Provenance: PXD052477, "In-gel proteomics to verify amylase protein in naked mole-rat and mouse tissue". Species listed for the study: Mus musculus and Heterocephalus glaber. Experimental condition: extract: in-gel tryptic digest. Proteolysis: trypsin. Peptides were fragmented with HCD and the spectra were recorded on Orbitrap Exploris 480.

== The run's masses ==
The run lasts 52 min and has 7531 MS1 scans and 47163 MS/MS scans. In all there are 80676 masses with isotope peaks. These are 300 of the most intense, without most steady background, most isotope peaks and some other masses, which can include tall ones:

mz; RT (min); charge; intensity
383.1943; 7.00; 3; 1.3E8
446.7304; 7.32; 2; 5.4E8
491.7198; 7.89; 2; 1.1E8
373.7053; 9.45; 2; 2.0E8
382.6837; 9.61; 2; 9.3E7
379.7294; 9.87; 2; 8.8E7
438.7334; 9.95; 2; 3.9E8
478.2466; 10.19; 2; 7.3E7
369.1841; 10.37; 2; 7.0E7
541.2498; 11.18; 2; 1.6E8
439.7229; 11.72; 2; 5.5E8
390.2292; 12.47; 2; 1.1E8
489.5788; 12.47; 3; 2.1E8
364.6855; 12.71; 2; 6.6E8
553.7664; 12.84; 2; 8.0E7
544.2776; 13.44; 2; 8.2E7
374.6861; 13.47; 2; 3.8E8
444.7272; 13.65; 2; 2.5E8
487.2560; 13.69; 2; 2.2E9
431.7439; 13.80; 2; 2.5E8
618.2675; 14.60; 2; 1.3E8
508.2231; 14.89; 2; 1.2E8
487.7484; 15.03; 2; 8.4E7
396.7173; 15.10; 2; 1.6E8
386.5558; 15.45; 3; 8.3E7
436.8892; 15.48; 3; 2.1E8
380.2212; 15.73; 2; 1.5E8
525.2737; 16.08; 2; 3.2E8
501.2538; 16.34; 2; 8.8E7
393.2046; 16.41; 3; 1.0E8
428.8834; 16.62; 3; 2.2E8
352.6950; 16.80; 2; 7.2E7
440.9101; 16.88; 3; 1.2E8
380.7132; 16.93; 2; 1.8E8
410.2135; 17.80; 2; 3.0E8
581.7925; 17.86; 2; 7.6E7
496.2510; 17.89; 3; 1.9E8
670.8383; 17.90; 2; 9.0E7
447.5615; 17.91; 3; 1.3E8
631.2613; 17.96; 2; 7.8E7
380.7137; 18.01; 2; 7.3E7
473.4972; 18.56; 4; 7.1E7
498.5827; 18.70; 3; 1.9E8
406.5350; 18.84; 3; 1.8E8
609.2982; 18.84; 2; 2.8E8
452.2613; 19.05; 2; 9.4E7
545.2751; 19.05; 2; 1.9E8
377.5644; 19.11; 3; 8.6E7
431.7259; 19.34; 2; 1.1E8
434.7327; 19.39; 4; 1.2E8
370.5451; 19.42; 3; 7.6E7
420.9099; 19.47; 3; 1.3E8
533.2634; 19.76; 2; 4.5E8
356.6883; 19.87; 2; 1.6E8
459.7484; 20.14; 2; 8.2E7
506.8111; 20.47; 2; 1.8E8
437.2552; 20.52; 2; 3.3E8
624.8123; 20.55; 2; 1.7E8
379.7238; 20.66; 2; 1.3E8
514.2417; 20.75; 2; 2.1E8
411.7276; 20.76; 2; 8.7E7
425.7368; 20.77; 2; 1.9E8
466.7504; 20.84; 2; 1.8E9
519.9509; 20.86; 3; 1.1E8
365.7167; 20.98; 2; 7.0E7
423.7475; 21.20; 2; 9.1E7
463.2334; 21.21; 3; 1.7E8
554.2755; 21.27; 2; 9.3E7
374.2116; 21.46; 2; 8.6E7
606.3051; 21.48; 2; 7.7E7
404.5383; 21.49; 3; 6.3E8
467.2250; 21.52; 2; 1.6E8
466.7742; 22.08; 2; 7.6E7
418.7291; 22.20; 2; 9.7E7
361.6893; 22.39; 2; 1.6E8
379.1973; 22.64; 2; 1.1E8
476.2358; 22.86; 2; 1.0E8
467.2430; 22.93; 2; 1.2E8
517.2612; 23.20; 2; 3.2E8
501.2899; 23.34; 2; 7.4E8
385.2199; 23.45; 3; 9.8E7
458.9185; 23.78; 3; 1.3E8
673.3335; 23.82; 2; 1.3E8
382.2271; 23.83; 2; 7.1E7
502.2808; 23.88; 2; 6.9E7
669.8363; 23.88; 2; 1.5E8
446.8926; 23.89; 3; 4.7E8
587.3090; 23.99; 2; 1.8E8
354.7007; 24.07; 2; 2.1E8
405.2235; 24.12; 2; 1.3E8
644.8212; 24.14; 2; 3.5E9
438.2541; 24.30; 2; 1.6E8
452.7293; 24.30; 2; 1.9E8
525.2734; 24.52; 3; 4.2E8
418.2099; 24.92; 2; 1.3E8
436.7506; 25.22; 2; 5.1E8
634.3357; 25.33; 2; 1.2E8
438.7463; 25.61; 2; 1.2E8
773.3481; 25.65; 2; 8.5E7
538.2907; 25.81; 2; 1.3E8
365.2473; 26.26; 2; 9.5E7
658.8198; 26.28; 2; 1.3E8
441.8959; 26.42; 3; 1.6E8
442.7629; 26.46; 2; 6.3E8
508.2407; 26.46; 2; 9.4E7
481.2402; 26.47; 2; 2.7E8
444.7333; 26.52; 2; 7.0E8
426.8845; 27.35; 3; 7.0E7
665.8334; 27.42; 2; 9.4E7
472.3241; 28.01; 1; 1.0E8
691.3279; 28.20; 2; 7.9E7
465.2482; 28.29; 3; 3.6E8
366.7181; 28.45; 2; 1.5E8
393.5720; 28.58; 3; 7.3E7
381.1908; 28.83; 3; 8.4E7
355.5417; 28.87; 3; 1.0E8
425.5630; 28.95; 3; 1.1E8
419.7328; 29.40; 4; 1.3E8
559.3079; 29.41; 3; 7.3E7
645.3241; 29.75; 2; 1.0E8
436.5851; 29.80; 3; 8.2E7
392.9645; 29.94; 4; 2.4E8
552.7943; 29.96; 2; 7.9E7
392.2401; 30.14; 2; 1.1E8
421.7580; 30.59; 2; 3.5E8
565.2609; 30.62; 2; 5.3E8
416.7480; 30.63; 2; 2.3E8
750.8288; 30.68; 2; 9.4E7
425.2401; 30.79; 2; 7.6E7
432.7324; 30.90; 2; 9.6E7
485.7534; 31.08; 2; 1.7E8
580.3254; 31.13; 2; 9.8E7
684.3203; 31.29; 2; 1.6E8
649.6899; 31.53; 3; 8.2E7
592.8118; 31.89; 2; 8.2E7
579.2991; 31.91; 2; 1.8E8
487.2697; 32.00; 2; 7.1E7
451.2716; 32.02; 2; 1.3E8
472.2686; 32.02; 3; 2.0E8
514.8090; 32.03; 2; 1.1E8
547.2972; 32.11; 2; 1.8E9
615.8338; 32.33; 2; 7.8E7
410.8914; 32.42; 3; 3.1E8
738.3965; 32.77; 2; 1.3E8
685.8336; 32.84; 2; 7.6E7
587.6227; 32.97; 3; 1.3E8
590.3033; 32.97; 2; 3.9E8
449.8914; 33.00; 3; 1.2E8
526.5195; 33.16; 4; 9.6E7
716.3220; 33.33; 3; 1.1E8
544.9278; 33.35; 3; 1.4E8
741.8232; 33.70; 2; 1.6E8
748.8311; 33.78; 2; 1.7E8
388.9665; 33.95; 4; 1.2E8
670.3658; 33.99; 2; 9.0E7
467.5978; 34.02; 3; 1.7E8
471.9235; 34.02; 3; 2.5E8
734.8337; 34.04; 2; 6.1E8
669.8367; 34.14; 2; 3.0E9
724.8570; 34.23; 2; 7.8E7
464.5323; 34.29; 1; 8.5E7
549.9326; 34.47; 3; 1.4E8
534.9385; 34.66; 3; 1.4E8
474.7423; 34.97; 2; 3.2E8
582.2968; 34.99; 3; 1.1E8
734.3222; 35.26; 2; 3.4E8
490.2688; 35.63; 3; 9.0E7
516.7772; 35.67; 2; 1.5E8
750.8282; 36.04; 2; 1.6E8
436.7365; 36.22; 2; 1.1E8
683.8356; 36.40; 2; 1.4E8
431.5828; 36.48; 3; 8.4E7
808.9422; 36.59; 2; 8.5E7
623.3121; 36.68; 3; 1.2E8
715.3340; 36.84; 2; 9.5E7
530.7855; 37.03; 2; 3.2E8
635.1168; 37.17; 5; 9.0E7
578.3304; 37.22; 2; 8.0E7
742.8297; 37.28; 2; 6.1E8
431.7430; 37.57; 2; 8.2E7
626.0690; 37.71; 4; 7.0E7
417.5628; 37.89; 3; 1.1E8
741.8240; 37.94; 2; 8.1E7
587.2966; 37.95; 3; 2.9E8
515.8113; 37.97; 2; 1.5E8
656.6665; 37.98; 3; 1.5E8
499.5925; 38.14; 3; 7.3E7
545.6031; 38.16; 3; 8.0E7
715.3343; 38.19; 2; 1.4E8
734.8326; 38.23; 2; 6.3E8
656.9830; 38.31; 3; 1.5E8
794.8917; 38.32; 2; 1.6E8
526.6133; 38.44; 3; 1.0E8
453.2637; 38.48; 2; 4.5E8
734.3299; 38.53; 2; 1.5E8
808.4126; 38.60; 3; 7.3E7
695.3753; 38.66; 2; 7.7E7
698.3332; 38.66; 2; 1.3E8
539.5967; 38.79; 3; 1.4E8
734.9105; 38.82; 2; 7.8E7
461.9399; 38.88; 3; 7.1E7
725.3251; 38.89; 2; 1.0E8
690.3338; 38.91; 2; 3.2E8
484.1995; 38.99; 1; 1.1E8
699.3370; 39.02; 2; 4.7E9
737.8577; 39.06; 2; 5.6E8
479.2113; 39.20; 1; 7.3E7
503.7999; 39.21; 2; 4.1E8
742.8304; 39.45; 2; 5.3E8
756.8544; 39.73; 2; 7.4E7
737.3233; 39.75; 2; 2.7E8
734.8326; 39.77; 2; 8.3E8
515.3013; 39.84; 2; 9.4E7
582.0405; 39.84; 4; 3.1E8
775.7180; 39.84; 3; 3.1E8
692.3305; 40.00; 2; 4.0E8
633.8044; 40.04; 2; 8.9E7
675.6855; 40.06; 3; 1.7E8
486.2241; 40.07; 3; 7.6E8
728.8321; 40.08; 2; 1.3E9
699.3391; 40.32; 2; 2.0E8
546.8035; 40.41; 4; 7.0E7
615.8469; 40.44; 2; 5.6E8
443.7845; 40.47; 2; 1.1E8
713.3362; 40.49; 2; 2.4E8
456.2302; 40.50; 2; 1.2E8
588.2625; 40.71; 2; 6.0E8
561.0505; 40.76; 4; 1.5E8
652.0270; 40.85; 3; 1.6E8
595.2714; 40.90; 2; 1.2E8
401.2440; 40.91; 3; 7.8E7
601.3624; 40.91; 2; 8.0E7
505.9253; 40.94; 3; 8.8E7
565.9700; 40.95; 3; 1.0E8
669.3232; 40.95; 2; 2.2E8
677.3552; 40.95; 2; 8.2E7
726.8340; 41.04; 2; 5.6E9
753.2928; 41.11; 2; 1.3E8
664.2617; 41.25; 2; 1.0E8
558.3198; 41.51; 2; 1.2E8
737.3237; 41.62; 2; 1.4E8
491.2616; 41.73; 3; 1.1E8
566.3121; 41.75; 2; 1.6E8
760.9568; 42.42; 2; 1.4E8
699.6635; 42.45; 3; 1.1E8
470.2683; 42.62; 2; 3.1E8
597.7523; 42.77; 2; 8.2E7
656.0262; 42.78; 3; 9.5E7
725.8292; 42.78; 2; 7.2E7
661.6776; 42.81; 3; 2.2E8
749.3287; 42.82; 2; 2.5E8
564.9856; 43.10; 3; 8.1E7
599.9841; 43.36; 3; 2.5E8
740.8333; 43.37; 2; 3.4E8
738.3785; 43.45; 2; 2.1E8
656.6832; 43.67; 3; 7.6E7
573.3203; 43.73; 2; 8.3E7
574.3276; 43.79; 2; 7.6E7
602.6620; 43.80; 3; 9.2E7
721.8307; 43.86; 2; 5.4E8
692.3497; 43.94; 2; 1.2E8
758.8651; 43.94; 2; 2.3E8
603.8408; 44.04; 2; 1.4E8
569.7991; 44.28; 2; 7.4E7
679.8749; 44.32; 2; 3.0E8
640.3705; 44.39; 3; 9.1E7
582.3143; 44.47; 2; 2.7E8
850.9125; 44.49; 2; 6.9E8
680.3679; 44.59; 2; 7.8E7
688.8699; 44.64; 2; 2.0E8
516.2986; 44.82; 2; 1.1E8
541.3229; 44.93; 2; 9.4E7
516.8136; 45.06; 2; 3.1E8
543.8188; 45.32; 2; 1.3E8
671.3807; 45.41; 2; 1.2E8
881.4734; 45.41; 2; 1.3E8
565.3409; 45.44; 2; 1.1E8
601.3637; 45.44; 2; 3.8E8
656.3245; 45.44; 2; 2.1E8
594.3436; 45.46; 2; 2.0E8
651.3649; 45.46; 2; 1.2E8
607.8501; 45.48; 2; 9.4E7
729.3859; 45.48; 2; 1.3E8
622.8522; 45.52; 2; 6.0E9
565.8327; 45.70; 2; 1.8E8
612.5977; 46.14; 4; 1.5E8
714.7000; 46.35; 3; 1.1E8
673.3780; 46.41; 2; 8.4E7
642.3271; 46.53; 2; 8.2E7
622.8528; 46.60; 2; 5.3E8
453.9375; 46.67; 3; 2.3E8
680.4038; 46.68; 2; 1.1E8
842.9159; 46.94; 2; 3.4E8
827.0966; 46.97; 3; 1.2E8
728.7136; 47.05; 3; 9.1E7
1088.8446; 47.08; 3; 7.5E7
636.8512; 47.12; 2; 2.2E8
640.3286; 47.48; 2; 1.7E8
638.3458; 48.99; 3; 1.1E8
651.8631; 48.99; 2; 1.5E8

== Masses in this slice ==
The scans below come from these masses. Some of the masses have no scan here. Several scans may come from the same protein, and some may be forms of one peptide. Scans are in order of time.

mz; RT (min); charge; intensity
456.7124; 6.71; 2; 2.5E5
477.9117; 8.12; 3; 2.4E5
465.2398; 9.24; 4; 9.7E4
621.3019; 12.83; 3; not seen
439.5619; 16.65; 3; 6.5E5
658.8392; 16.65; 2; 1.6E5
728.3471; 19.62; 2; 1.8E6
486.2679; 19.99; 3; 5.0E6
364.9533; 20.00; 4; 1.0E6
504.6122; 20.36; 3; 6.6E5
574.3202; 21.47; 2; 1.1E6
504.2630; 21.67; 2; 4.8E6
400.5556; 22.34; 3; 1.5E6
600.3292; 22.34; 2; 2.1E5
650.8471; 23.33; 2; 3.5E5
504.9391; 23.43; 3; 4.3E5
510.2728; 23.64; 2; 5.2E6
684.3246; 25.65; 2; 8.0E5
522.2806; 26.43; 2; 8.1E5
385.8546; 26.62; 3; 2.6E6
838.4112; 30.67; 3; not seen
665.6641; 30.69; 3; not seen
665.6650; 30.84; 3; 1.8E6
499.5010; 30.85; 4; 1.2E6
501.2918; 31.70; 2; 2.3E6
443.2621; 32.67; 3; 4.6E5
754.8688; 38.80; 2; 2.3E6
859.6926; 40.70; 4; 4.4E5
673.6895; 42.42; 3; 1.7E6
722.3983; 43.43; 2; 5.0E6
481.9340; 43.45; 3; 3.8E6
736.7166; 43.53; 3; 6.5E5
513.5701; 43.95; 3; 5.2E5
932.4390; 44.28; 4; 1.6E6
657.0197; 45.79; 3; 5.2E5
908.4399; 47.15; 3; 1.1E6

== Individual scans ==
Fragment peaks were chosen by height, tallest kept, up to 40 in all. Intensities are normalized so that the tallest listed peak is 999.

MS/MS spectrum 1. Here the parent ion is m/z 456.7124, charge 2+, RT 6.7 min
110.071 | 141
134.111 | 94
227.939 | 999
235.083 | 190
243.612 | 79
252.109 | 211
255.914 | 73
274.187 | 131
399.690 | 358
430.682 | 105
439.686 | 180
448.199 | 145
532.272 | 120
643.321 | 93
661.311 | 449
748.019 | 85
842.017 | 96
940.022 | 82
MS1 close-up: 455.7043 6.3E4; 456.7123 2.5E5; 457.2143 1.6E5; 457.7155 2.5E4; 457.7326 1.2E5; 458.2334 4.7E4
Suggested sequence: NHEEEVR 0.99
Fragment annotation: 110.071: Imm-H, 235.083: b2-NH3, 252.109: b2, 274.187: y2, 399.690: y6 2+, 448.199: p-NH3 2+, 532.272: y4, 661.311: y5

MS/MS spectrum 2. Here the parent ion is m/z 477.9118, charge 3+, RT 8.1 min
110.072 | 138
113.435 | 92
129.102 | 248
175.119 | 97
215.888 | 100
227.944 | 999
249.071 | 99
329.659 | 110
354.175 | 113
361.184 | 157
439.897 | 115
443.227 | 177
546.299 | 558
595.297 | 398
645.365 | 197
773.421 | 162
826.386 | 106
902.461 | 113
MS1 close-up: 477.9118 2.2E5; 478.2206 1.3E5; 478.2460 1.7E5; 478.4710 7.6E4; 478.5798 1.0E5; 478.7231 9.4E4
Suggested sequence: NKDTAEQVGKEGR 0.99
Fragment annotation: 175.119: y1, 361.184: y3, 439.897: y12 3+, 443.227: y8-NH3 2+, 546.299: y5, 595.297: y11 2+, 645.365: y6, 773.421: y7, 902.461: y8

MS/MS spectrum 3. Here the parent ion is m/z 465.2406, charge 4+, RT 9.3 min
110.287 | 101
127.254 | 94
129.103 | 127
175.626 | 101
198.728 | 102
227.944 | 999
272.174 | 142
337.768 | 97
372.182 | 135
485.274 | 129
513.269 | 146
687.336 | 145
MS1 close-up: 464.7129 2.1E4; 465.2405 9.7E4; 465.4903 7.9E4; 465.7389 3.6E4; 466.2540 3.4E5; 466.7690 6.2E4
Suggested sequence: KQDLSEDQEEKQKPR 0.60
Fragment annotation: 272.174: y2, 372.182: b3, 485.274: b4, 513.269: y8-NH3 2+, 687.336: y11 2+

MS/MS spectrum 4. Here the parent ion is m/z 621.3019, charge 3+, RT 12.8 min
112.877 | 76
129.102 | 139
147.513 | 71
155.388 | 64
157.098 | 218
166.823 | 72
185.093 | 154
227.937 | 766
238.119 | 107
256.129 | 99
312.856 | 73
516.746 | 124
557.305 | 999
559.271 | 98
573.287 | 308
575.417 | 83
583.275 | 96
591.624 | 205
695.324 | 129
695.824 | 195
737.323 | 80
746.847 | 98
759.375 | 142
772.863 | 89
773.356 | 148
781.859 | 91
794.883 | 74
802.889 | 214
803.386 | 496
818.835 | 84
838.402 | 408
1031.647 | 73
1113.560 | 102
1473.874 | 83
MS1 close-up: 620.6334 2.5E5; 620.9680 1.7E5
Suggested sequence: none found

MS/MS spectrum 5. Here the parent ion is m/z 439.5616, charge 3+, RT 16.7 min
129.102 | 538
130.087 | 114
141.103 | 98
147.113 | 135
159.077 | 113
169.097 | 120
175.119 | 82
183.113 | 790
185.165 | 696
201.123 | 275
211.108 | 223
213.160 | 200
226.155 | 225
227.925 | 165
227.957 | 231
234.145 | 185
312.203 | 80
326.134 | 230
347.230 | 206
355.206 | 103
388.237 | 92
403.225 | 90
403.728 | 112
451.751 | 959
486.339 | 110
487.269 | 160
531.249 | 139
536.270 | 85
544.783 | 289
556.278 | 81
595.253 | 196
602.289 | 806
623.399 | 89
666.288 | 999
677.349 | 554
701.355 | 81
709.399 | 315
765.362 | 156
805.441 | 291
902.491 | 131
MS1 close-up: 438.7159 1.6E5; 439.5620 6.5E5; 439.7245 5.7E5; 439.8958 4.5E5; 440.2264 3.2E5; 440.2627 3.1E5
Suggested sequence: EVDAPKSQDLSK 0.99
Fragment annotation: 129.102: y1-H2O, 130.087: y1-NH3, 147.113: y1, 201.123: a2, 211.108: b2-H2O, 234.145: y2, 326.134: b3-H2O, 347.230: y3, 403.225: y7 2+, 451.751: y8 2+, 487.269: y9 2+, 536.270: y10-NH3 2+, 544.783: y10 2+, 677.349: y6, 805.441: y7, 902.491: y8

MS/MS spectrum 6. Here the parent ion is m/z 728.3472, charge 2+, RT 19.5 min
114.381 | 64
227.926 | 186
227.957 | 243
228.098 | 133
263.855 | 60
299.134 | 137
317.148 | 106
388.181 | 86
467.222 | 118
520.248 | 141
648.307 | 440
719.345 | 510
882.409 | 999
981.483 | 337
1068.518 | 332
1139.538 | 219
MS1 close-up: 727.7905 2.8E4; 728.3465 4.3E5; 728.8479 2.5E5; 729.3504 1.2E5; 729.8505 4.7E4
Suggested sequence: ASSAASVYAGAGGSGSR 0.90
Fragment annotation: 228.098: b3-H2O, 299.134: b4-H2O, 317.148: b4, 388.181: b5, 520.248: y6, 648.307: y8, 719.345: y9, 882.409: y10, 981.483: y11, 1068.518: y12, 1139.538: y13

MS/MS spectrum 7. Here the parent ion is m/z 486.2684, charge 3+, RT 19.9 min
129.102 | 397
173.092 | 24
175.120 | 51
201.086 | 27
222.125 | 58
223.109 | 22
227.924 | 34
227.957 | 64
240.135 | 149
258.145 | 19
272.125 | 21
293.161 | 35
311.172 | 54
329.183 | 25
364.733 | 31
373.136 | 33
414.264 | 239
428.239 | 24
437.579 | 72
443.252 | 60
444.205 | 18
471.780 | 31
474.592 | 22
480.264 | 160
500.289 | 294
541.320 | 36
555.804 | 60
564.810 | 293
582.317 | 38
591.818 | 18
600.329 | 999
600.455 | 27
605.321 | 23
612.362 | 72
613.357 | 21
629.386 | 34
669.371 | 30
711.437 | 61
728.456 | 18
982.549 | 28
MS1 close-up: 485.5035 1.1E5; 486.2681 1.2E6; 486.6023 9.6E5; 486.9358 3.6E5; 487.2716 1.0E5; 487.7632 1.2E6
Suggested sequence: EKAEGDVVALNRR 0.99
Fragment annotation: 173.092: int. AE-CO, 175.120: y1, 201.086: int. AE, 240.135: b2-H2O, 258.145: b2, 272.125: int. GDV, 311.172: b3-H2O, 329.183: b3, 364.733: y6 2+, 373.136: int. AEGD, 414.264: y7 2+, 428.239: y3-NH3, 443.252: y12 3+, 471.780: y8 2+, 480.264: p-H2O 3+, 500.289: y9 2+, 541.320: y4-NH3, 555.804: y10-H2O 2+, 564.810: y10 2+, 591.818: y11-NH3 2+, 600.329: y11 2+, 612.362: y5-NH3, 629.386: y5, 728.456: y6, 982.549: y9-NH3

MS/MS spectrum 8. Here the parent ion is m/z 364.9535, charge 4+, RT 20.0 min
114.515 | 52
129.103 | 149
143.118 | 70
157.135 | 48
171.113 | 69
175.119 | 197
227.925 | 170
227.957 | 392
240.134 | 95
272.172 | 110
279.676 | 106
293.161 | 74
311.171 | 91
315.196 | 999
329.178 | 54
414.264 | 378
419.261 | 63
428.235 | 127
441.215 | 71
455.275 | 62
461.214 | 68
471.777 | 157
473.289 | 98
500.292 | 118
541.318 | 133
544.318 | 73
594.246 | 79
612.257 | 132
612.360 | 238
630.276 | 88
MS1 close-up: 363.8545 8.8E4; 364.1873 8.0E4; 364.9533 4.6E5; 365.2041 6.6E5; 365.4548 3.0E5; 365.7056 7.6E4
The same neutral mass as scan 7, in a different charge state and at about the same time. The peaks in common include that scan's b3, y1, y7 2+, y8 2+ and y9 2+.
Suggested sequence: EKAEGDVVALNRR 0.99
Fragment annotation: 143.118: int. VA-CO, 171.113: int. VA, 175.119: y1, 240.134: b2-H2O, 279.676: y4 2+, 311.171: b3-H2O, 315.196: y5 2+, 329.178: b3, 414.264: y7 2+, 428.235: b12 3+, 441.215: b9-H2O 2+, 455.275: int. ALNR, 471.777: y8 2+, 500.292: y9 2+, 541.318: y4-NH3, 612.257: b6-H2O, 612.360: y5-NH3, 630.276: b6

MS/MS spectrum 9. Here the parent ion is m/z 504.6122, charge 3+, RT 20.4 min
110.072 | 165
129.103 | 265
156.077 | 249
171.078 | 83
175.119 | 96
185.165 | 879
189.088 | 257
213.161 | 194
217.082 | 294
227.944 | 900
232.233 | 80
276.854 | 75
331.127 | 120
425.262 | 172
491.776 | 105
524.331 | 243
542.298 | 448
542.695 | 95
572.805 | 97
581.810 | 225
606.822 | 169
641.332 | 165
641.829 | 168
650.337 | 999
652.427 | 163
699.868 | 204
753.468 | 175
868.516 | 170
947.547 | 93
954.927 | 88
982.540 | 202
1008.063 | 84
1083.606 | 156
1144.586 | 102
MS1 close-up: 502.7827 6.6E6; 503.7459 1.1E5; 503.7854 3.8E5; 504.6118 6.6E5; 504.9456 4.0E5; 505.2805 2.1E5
Suggested sequence: LVSETNDTKVLRH 0.99
Fragment annotation: 110.072: Imm-H, 156.077: y1, 185.165: a2, 189.088: int. SE-CO, 213.161: b2, 217.082: int. SE, 331.127: int. TND, 425.262: y3, 491.776: y8 2+, 524.331: y4, 542.298: y9 2+, 606.822: y10 2+, 641.332: y11-H2O 2+, 641.829: y11-NH3 2+, 650.337: y11 2+, 652.427: y5, 699.868: y12 2+, 753.468: y6, 982.540: y8, 1083.606: y9

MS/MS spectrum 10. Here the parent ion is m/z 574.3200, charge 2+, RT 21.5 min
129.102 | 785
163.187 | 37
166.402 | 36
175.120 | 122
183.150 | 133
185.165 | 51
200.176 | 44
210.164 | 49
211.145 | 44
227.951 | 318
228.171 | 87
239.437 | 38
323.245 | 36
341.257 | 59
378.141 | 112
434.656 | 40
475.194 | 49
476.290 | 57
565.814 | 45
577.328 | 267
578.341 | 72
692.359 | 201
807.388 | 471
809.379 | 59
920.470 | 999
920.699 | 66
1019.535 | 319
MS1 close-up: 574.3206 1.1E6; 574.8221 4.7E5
Suggested sequence: KVIDDTSITR 0.99
Fragment annotation: 175.120: y1, 200.176: a2, 210.164: b2-H2O, 211.145: b2-NH3, 228.171: b2, 323.245: b3-H2O, 341.257: b3, 476.290: y4, 565.814: p-NH3 2+, 577.328: y5, 692.359: y6, 807.388: y7, 920.470: y8, 1019.535: y9

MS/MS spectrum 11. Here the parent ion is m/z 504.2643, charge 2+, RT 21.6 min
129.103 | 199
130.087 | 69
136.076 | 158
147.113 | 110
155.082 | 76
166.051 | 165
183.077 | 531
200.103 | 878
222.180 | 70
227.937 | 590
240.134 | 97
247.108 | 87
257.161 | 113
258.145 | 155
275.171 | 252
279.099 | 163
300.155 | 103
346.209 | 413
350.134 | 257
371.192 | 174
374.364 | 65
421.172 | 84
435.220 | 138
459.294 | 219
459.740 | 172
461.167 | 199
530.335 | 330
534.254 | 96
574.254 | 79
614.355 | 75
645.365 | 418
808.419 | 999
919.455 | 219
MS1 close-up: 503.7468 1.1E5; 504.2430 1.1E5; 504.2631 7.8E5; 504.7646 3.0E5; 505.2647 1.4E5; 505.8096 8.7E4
Suggested sequence: AQYDALAQK 0.99
Fragment annotation: 129.103: y1-H2O, 130.087: y1-NH3, 136.076: Imm-Y, 147.113: y1, 183.077: b2-NH3, 200.103: b2, 257.161: y2-H2O, 258.145: y2-NH3, 275.171: y2, 279.099: int. YD, 300.155: int. DAL, 346.209: y3, 350.134: int. YDA, 371.192: int. DALA, 459.294: y4, 459.740: y8-H2O 2+, 461.167: b4-NH3, 530.335: y5, 808.419: y7, 919.455: y8-NH3

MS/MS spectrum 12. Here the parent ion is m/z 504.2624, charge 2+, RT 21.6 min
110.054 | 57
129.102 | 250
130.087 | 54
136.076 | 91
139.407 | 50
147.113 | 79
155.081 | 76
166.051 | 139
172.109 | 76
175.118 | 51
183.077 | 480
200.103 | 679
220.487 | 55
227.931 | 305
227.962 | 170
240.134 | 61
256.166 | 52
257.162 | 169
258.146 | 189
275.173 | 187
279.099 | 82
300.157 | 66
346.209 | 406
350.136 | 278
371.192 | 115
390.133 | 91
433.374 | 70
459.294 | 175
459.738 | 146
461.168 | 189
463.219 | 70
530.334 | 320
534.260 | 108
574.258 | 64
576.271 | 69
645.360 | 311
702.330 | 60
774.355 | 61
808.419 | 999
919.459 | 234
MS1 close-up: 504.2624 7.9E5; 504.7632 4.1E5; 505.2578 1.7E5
Same precursor as scan 11 and at about the same time. Shared peaks include that scan's b2, y1, y2, y3, y4, y5 and y7.
Suggested sequence: AQYDALAQK 0.99
Fragment annotation: 129.102: y1-H2O, 130.087: y1-NH3, 136.076: Imm-Y, 147.113: y1, 172.109: a2, 183.077: b2-NH3, 200.103: b2, 256.166: int. ALA, 257.162: y2-H2O, 258.146: y2-NH3, 275.173: y2, 279.099: int. YD, 300.157: int. DAL, 346.209: y3, 350.136: int. YDA, 371.192: int. DALA, 459.294: y4, 459.738: y8-H2O 2+, 461.168: b4-NH3, 463.219: int. YDAL, 530.334: y5, 645.360: y6, 808.419: y7, 919.459: y8-NH3

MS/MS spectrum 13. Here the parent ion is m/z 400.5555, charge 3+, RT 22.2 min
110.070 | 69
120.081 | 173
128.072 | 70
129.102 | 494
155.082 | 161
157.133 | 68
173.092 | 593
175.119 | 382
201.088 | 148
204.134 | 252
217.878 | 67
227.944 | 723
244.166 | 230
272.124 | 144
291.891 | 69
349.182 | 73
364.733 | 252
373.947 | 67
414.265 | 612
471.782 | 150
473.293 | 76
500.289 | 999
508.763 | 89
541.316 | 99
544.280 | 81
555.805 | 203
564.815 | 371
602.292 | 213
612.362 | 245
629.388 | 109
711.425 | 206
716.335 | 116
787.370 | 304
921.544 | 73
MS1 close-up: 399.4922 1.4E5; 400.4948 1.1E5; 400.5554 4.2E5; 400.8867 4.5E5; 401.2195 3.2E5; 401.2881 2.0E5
Compared with scan 7, this peptide measures about 257.14 Da lighter. Shared peaks include scan 7's y1, y5, y6 2+, y7 2+, y8 2+, y9 2+ and y10 2+.
Suggested sequence: AEGDVVALNRR 0.99
Fragment annotation: 173.092: a2, 175.119: y1, 201.088: b2, 272.124: int. GDV, 364.733: y6 2+, 414.265: y7 2+, 471.782: y8 2+, 500.289: y9 2+, 541.316: y4-NH3, 555.805: y10-H2O 2+, 564.815: y10 2+, 612.362: y5-NH3, 629.388: y5, 711.425: y6-NH3

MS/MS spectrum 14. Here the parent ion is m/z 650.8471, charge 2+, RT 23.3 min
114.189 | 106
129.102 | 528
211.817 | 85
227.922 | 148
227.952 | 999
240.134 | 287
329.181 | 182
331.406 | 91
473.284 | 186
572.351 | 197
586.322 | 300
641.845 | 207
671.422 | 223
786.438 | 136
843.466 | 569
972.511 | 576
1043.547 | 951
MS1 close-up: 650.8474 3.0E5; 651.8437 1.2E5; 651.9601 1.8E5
Compared with scan 7, the neutral mass is about 156.10 Da lighter. Shared peaks include scan 7's b3. Shifted by that mass: scan 7's y5 to 473.284 (y4 here), y6 to 572.351 (y5 here).
Suggested sequence: EKAEGDVVALNR 0.99
Fragment annotation: 240.134: b2-H2O, 329.181: b3, 473.284: y4, 572.351: y5, 586.322: y11 2+, 641.845: p-H2O 2+, 671.422: y6, 786.438: y7, 843.466: y8, 972.511: y9, 1043.547: y10

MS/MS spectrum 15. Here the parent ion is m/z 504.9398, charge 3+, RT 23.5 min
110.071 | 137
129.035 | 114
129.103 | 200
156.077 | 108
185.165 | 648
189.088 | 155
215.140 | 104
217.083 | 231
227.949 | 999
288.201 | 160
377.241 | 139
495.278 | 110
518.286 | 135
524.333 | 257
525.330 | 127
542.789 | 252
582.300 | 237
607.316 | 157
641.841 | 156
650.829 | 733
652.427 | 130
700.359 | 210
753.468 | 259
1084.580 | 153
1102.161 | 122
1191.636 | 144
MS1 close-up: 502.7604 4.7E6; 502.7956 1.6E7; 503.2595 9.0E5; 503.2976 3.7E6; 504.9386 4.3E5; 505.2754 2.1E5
Compared with scan 9, the neutral mass is about 0.98 Da heavier. Recurring here: that scan's y1, y4, y5 and y6. Shifted by that mass, divided by the ion's charge: scan 9's y9 to 1084.580, y9 2+ to 542.789, y10 2+ to 607.316, y11 2+ to 650.829, y12 2+ to 700.359.
Suggested sequence: LVSETN(deam)DTKVLRH 0.95
Fragment annotation: 110.071: Imm-H, 156.077: y1, 185.165: a2, 189.088: int. SE-CO, 217.083: int. SE, 377.241: y6 2+, 524.333: y4, 542.789: y9 2+, 607.316: y10 2+, 650.829: y11 2+, 652.427: y5, 700.359: y12 2+, 753.468: y6, 1084.580: y9

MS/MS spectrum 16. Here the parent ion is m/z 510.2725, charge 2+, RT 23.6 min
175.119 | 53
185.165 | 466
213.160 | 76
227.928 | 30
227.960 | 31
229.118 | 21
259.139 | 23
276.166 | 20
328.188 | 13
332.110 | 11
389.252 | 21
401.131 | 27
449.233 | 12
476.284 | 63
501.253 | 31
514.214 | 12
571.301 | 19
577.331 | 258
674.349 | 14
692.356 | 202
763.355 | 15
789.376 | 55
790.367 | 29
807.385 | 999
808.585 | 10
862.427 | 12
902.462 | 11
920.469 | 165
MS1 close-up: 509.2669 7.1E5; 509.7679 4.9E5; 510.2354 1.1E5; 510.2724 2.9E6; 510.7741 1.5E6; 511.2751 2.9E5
Compared with scan 10, the neutral mass is about 128.10 Da lighter. The peaks in common include that scan's y1, y4, y5, y6, y7 and y8. Moved by the same mass: that scan's b3 to 213.160 (b2 here).
Suggested sequence: VIDDTSITR 0.99
Fragment annotation: 175.119: y1, 185.165: a2, 213.160: b2, 229.118: int. ID, 259.139: y2-NH3, 276.166: y2, 328.188: b3, 332.110: int. DDT, 389.252: y3, 476.284: y4, 577.331: y5, 674.349: y6-H2O, 692.356: y6, 789.376: y7-H2O, 807.385: y7, 902.462: y8-H2O, 920.469: y8

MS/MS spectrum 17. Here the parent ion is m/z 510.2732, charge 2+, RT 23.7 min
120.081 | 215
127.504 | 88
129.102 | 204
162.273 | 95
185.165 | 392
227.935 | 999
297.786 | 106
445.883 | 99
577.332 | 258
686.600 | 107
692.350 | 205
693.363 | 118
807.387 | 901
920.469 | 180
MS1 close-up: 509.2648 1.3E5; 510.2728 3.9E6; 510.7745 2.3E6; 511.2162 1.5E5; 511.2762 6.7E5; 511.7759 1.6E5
The same precursor as scan 16 and at about the same time. Shared peaks include that scan's y5, y6, y7 and y8.
Suggested sequence: VIDDTSITR 0.99
Fragment annotation: 185.165: a2, 577.332: y5, 692.350: y6, 807.387: y7, 920.469: y8

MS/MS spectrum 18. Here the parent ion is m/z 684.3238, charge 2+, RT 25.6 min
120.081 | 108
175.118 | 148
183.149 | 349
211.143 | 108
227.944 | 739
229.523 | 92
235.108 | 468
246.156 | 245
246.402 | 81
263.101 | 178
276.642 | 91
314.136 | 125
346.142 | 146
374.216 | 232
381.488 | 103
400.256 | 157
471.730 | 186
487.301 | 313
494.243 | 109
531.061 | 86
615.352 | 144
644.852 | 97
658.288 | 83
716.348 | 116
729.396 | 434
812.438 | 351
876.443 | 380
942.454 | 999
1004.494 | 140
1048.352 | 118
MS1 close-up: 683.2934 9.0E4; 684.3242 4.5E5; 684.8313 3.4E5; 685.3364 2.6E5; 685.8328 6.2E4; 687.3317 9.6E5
Suggested sequence: DFTQM(ox)NQLQAR 0.99
Fragment annotation: 120.081: Imm-F, 175.118: y1, 235.108: a2, 246.156: y2, 263.101: b2, 346.142: b3-H2O, 374.216: y3, 487.301: y4, 494.243: y8-NH3 2+, 615.352: y5, 729.396: y6, 812.438: y7-CH4SO, 876.443: y7, 1004.494: y8

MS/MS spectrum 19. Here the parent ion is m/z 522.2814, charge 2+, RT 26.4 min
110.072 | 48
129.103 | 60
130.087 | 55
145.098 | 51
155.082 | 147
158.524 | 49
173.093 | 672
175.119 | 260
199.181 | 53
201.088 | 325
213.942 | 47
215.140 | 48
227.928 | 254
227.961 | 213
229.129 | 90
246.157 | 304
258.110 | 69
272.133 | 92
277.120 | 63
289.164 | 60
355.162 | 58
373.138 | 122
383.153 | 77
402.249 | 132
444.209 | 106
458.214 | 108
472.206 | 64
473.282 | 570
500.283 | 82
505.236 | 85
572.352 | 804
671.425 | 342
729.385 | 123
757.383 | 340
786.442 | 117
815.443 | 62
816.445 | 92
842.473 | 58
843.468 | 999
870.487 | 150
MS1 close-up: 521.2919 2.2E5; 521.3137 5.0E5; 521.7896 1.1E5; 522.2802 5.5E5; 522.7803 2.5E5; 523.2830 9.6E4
Against scan 13, this peptide measures about 156.10 Da lighter. Recurring here: scan 13's b2 and y1. Moved by the same mass: scan 13's y5 to 473.282 (y4 here).
Suggested sequence: AEGDVVALNR 0.90
Fragment annotation: 173.093: a2, 175.119: y1, 201.088: b2, 258.110: b3, 272.133: y2-NH3, 289.164: y2, 373.138: b4, 402.249: y3, 444.209: a5, 472.206: b5, 473.282: y4, 572.352: y5, 671.425: y6, 786.442: y7, 843.468: y8

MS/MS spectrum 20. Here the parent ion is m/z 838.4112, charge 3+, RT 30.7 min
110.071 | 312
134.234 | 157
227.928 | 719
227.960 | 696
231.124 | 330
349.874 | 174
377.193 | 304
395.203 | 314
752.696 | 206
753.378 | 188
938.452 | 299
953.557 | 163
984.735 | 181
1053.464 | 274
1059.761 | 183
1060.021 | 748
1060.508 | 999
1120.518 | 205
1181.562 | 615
Suggested sequence: unknown

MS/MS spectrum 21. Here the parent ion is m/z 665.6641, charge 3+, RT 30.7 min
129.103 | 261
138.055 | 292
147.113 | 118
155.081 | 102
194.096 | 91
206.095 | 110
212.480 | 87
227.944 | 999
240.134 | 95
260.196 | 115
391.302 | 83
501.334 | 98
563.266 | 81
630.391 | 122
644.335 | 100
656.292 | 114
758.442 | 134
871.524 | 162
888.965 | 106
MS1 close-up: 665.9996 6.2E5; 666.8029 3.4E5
Suggested sequence: AM(ox)KDEEKM(ox)EIQELQLK 0.90
Fragment annotation: 129.103: y1-H2O, 147.113: y1, 155.081: b2-CH4SO, 260.196: y2, 501.334: y4, 630.391: y5, 644.335: p-CH4SO 3+, 656.292: b6-CH4SO, 758.442: y6, 871.524: y7, 888.965: y14 2+

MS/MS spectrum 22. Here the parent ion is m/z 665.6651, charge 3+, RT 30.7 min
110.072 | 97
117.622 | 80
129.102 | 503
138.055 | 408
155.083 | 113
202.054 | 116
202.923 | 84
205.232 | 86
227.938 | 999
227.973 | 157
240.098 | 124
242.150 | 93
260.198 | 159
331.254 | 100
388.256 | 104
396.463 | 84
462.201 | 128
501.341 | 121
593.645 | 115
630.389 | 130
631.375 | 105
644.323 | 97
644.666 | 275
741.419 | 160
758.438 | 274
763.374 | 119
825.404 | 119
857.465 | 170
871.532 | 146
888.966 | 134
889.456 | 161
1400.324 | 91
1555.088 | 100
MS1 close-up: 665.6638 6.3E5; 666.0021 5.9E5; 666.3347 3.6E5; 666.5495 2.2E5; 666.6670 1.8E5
The same precursor as scan 21 and at about the same time. The peaks in common include scan 21's y2, y4, y5, y6, y7 and y14 2+.
Suggested sequence: AM(ox)KDEEKM(ox)EIQELQLK 0.99
Fragment annotation: 129.102: y1-H2O, 155.083: b2-CH4SO, 260.198: y2, 388.256: y3, 462.201: b4, 501.341: y4, 630.389: y5, 741.419: y6-NH3, 758.438: y6, 871.532: y7, 888.966: y14 2+

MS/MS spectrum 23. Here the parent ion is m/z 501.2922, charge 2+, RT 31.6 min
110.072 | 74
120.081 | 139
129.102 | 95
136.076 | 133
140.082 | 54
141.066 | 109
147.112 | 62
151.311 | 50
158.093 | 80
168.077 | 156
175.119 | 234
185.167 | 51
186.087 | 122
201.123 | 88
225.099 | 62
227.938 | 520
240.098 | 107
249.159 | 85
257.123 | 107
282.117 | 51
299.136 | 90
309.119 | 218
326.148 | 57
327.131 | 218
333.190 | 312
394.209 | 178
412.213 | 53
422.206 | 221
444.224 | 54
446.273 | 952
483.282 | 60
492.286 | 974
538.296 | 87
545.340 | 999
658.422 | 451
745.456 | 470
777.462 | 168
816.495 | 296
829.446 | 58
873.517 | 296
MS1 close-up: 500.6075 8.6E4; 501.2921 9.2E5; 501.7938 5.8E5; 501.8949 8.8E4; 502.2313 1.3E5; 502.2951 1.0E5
Suggested sequence: QGASLVLSAR 0.99
Fragment annotation: 158.093: a2, 168.077: b2-H2O, 175.119: y1, 186.087: b2, 201.123: int. SL, 240.098: b3-NH3, 257.123: b3, 326.148: b4-H2O, 327.131: b4-NH3, 333.190: y3, 446.273: y4, 492.286: p-H2O 2+, 538.296: b6-H2O, 545.340: y5, 658.422: y6, 745.456: y7, 816.495: y8, 873.517: y9

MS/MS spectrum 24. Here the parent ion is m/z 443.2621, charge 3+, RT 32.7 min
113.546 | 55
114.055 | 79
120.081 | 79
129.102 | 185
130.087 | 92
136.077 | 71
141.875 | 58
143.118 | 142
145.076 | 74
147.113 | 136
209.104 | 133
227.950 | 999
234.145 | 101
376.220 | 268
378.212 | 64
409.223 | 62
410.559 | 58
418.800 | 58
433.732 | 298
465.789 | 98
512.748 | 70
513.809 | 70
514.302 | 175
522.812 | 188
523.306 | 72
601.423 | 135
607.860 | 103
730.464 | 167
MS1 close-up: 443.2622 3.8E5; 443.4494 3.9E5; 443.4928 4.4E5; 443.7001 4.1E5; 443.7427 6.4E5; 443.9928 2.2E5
Suggested sequence: (ac)-AGLNSLEAVKRK 0.99
Fragment annotation: 114.055: b1, 129.102: y1-H2O, 130.087: y1-NH3, 147.113: y1, 465.789: y8 2+, 513.809: y9-H2O 2+, 514.302: y9-NH3 2+, 522.812: y9 2+, 601.423: y5, 607.860: y11 2+, 730.464: y6

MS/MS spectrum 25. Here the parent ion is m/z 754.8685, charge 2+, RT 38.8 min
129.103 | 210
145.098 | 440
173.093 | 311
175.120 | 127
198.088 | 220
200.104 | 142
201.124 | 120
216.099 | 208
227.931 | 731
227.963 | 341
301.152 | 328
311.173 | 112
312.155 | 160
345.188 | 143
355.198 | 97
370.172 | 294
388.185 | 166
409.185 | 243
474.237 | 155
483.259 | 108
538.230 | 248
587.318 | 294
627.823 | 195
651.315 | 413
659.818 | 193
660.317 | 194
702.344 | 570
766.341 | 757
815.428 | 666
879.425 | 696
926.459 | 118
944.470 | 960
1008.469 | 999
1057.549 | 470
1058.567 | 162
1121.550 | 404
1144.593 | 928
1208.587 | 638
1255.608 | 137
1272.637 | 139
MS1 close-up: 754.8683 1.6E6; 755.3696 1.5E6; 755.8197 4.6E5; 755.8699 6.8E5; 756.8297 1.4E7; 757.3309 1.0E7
Suggested sequence: TAQSLEIDLESM(ox)R 0.99
Fragment annotation: 145.098: a2, 173.093: b2, 175.120: y1, 198.088: int. QS-H2O, 200.104: int. AQ, 201.124: int. SL, 216.099: int. QS, 301.152: b3, 345.188: y3-CH4SO, 370.172: b4-H2O, 388.185: b4, 409.185: y3, 483.259: b5-H2O, 538.230: y4, 587.318: y5-CH4SO, 651.315: y5, 659.818: y11-H2O 2+, 660.317: y11-NH3 2+, 702.344: y6-CH4SO, 766.341: y6, 815.428: y7-CH4SO, 879.425: y7, 944.470: y8-CH4SO, 1008.469: y8, 1057.549: y9-CH4SO, 1121.550: y9, 1144.593: y10-CH4SO, 1208.587: y10

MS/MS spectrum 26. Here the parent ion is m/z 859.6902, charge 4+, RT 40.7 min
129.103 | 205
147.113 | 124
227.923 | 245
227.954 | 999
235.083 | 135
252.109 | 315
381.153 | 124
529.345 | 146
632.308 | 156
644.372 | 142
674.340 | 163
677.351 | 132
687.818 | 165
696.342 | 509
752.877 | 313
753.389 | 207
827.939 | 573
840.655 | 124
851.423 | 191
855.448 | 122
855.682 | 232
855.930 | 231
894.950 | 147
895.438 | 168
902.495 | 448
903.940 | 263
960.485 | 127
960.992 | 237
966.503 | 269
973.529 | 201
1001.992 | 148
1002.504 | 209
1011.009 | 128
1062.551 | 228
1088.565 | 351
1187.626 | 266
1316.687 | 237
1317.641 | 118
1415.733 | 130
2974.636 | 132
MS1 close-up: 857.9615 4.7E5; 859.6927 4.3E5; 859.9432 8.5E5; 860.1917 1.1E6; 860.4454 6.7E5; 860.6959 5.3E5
Compared with scan 5, this peptide measures about 2119.07 Da heavier. Recurring here: that scan's y1, y6 and y8.
Suggested sequence: NHEEEVRGLQAQIASSGLTVEVDAPKSQDLSK 0.90
Fragment annotation: 129.103: y1-H2O, 147.113: y1, 235.083: b2-NH3, 252.109: b2, 381.153: b3, 632.308: b11 2+, 674.340: b19 3+, 677.351: y6, 687.818: b12-NH3 2+, 696.342: b12 2+, 752.877: b13 2+, 895.438: b17-NH3 2+, 902.495: y8, 903.940: b17 2+, 960.485: b18 2+, 960.992: b18 2+ isotope, 966.503: y19 2+, 973.529: y9, 1001.992: b19-H2O 2+, 1002.504: b19-NH3 2+, 1011.009: b19 2+, 1088.565: y10, 1187.626: y11, 1316.687: y12, 1415.733: y13

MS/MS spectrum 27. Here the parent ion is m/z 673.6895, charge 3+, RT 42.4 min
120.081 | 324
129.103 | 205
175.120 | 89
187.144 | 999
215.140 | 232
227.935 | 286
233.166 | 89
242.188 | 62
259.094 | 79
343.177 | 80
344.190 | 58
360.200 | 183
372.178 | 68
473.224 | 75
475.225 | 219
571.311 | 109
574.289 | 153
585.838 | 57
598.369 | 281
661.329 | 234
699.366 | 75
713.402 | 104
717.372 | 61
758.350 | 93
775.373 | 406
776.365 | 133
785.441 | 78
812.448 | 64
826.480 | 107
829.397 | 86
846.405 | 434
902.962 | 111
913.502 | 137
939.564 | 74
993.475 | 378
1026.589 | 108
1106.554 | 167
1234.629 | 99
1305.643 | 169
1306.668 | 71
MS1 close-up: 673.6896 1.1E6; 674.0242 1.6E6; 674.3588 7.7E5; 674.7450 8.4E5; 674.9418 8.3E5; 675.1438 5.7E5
Suggested sequence: TIEELKAQIFANSVDNAR 0.99
Fragment annotation: 120.081: Imm-F, 175.120: y1, 187.144: a2, 215.140: b2, 242.188: int. LK, 259.094: int. EE, 343.177: y3-NH3, 360.200: y3, 372.178: int. IEE, 473.224: b4, 475.225: y4, 574.289: y5, 661.329: y6, 717.372: y13 2+, 758.350: y7-NH3, 775.373: y7, 785.441: b7, 846.405: y8, 902.962: y16 2+, 913.502: b8, 993.475: y9, 1026.589: b9, 1106.554: y10, 1234.629: y11, 1305.643: y12

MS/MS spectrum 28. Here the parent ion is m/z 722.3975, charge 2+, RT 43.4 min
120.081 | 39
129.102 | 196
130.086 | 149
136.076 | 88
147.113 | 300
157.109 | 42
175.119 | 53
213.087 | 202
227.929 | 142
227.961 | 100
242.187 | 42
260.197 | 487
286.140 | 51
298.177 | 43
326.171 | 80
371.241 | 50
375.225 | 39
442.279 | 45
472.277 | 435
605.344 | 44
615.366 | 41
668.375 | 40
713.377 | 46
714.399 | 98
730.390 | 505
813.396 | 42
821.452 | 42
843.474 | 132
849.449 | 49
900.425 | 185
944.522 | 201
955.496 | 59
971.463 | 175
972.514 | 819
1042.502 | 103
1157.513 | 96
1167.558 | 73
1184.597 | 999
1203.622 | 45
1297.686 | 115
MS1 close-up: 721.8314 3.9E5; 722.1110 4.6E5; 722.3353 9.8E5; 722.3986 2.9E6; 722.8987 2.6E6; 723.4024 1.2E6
Suggested sequence: RFPTIDIEPDIK 0.99
Fragment annotation: 120.081: Imm-F, 129.102: y1-H2O, 130.086: y1-NH3, 147.113: y1, 213.087: int. PD, 242.187: y2-H2O, 260.197: y2, 326.171: int. PDI, 375.225: y3, 472.277: y4, 615.366: b5, 714.399: y6, 730.390: b6, 843.474: b7, 944.522: a8, 955.496: b8-NH3, 972.514: b8, 1184.597: b10, 1297.686: b11

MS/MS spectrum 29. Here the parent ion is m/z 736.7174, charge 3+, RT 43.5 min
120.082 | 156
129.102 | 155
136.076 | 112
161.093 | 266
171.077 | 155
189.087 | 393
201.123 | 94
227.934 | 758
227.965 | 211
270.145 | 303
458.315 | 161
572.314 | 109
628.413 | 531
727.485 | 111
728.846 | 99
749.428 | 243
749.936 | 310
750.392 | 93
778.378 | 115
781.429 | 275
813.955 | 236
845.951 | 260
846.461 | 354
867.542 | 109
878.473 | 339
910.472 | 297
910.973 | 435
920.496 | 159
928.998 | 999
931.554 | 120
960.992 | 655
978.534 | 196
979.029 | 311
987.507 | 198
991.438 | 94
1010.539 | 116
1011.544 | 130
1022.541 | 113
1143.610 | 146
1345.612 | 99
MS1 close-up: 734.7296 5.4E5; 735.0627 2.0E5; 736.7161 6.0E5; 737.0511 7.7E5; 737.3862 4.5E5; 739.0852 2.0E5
Suggested sequence: TSVTEEYRVPDGM(ox)VGLIIGR 0.99
Fragment annotation: 136.076: Imm-Y, 161.093: a2, 171.077: b2-H2O, 189.087: b2, 201.123: int. VT, 270.145: b3-H2O, 458.315: y4, 572.314: y11 2+, 628.413: y6, 727.485: y7, 749.428: y14-CH4SO 2+, 749.936: y14-CH4SO 2+ isotope, 781.429: y14 2+, 813.955: y15-CH4SO 2+, 845.951: y15 2+, 867.542: y9-CH4SO, 878.473: y16-CH4SO 2+, 910.472: y16 2+, 910.973: y16 2+ isotope, 928.998: y17-CH4SO 2+, 931.554: y9, 960.992: y17 2+, 978.534: y18-CH4SO 2+, 979.029: y18-CH4SO 2+ isotope, 1010.539: y18 2+, 1143.610: y11

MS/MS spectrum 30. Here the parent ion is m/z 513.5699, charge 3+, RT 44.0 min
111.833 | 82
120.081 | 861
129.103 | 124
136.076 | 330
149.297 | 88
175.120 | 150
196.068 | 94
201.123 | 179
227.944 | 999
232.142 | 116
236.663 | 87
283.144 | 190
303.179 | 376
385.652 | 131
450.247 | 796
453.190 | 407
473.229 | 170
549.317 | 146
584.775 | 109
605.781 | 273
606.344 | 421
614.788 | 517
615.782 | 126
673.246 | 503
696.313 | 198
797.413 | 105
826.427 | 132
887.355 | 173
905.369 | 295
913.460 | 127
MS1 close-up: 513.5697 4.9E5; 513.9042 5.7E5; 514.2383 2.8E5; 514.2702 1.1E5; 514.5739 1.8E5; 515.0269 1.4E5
Suggested sequence: no reliable match

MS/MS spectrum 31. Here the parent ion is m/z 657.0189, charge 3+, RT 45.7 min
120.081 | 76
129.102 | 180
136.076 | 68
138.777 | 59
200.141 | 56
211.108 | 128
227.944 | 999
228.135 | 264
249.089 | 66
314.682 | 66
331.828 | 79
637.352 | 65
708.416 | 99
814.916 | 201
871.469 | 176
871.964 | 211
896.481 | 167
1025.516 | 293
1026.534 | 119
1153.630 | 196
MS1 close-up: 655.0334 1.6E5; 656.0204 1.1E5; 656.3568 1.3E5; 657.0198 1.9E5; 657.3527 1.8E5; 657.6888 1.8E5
Suggested sequence: LNLGGDFVKESTATTFLR 0.90
Fragment annotation: 120.081: Imm-F, 200.141: a2, 211.108: b2-NH3, 228.135: b2, 708.416: y6, 814.916: y15 2+, 871.469: y16 2+, 871.964: y16 2+ isotope, 896.481: y8, 1025.516: y9, 1153.630: y10

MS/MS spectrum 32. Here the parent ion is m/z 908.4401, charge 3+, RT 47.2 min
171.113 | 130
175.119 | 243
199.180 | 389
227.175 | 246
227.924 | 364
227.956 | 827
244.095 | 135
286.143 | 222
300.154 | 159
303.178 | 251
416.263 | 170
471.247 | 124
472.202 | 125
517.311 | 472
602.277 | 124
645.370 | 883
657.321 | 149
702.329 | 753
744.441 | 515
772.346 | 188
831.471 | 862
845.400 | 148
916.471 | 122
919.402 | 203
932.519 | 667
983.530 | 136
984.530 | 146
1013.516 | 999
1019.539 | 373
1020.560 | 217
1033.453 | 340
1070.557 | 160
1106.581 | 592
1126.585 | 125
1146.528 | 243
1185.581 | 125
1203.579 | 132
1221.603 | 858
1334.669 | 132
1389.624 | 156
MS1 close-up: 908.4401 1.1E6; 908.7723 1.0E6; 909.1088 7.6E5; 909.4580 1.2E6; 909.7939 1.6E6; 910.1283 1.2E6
Suggested sequence: LLEDGEDFNLGDALDSSTSVQTIQR 0.99
Fragment annotation: 171.113: int. LG, 175.119: y1, 199.180: a2, 227.175: b2, 244.095: int. GDA, 286.143: int. LGD, 300.154: int. DAL, 303.178: y2, 416.263: y3, 471.247: b4, 517.311: y4, 645.370: y5, 657.321: b6, 744.441: y6, 772.346: b7, 831.471: y7, 919.402: b8, 932.519: y8, 1019.539: y9, 1033.453: b9, 1106.581: y10, 1146.528: b10, 1221.603: y11, 1389.624: b13

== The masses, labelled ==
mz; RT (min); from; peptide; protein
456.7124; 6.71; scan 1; NHEEEVR; KRT18 (or a close relative)
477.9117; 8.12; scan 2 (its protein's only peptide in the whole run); NKDTAEQVGKEGR; Anks4b (rests on one peptide)
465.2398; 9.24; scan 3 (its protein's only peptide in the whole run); KQDLSEDQEEKQKPR (uncertain); Trmt10a, if the peptide is right (rests on one peptide)
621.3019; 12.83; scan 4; unassigned; -
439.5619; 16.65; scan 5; EVDAPKSQDLSK; KRT18 (or a close relative)
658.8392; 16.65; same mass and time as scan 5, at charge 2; EVDAPKSQDLSK; KRT18 (or a close relative)
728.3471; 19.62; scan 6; ASSAASVYAGAGGSGSR; KRT18 (or a close relative)
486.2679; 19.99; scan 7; EKAEGDVVALNRR; Tpm4
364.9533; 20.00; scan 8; EKAEGDVVALNRR; Tpm4
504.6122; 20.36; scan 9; LVSETNDTKVLRH; KRT18 (or a close relative)
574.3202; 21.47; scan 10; KVIDDTSITR; KRT18 (or a close relative)
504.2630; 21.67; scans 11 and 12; AQYDALAQK; KRT18 (or a close relative)
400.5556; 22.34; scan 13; AEGDVVALNRR; Tpm4
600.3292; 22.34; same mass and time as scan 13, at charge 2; AEGDVVALNRR; Tpm4
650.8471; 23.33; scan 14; EKAEGDVVALNR; Tpm4
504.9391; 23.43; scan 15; LVSETN(deam)DTKVLRH; KRT18 (or a close relative)
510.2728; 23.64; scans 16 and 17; VIDDTSITR; KRT18 (or a close relative)
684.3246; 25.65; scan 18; DFTQM(ox)NQLQAR; Gpx1
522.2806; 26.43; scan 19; AEGDVVALNR; Tpm4
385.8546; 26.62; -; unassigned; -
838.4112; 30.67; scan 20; unassigned; -
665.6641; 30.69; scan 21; AM(ox)KDEEKM(ox)EIQELQLK; Tpm4
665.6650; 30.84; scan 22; AM(ox)KDEEKM(ox)EIQELQLK; Tpm4
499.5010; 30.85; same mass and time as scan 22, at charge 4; AM(ox)KDEEKM(ox)EIQELQLK; Tpm4
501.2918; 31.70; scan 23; QGASLVLSAR; Dhrs7
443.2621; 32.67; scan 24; (ac)-AGLNSLEAVKRK; Tpm4
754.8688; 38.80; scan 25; TAQSLEIDLESM(ox)R; KRT18 (or a close relative)
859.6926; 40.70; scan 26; NHEEEVRGLQAQIASSGLTVEVDAPKSQDLSK; KRT18 (or a close relative)
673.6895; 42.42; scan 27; TIEELKAQIFANSVDNAR; KRT18 (or a close relative)
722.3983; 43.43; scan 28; RFPTIDIEPDIK; Gpx1
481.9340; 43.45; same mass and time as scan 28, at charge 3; RFPTIDIEPDIK; Gpx1
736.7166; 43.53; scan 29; TSVTEEYRVPDGM(ox)VGLIIGR; Khsrp
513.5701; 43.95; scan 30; unassigned; -
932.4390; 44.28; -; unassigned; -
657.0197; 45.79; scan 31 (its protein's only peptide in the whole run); LNLGGDFVKESTATTFLR; Yipf4 (rests on one peptide)
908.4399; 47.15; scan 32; LLEDGEDFNLGDALDSSTSVQTIQR; KRT18 (or a close relative)

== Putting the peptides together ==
- Scans 1, 5, 6, 9, 10, 11, 12, 15, 16, 17, 25, 26, 27 and 32: 11 peptides of Keratin, type I cytoskeletal 18 (KRT18, A0A0P6K1I3, Heterocephalus glaber). These scans cover residues 30-46, 133-150, 188-197, 217-248, 255-263, 303-315, 384-408 and 419-431 of its 431 residues.
- Scans 7, 8, 13, 14, 19, 21, 22 and 24: 6 peptides of Tropomyosin alpha-4 chain isoform X2 (Tpm4, A0AAX6QDG4, Heterocephalus glaber). These scans cover residues 2-13, 43-55 and 98-113 of its 248 residues.
- Scans 18 and 28: 2 peptides of Glutathione peroxidase (Gpx1, A0AAX6NPD4, Heterocephalus glaber). These scans cover residues 53-63 and 180-191 of its 195 residues.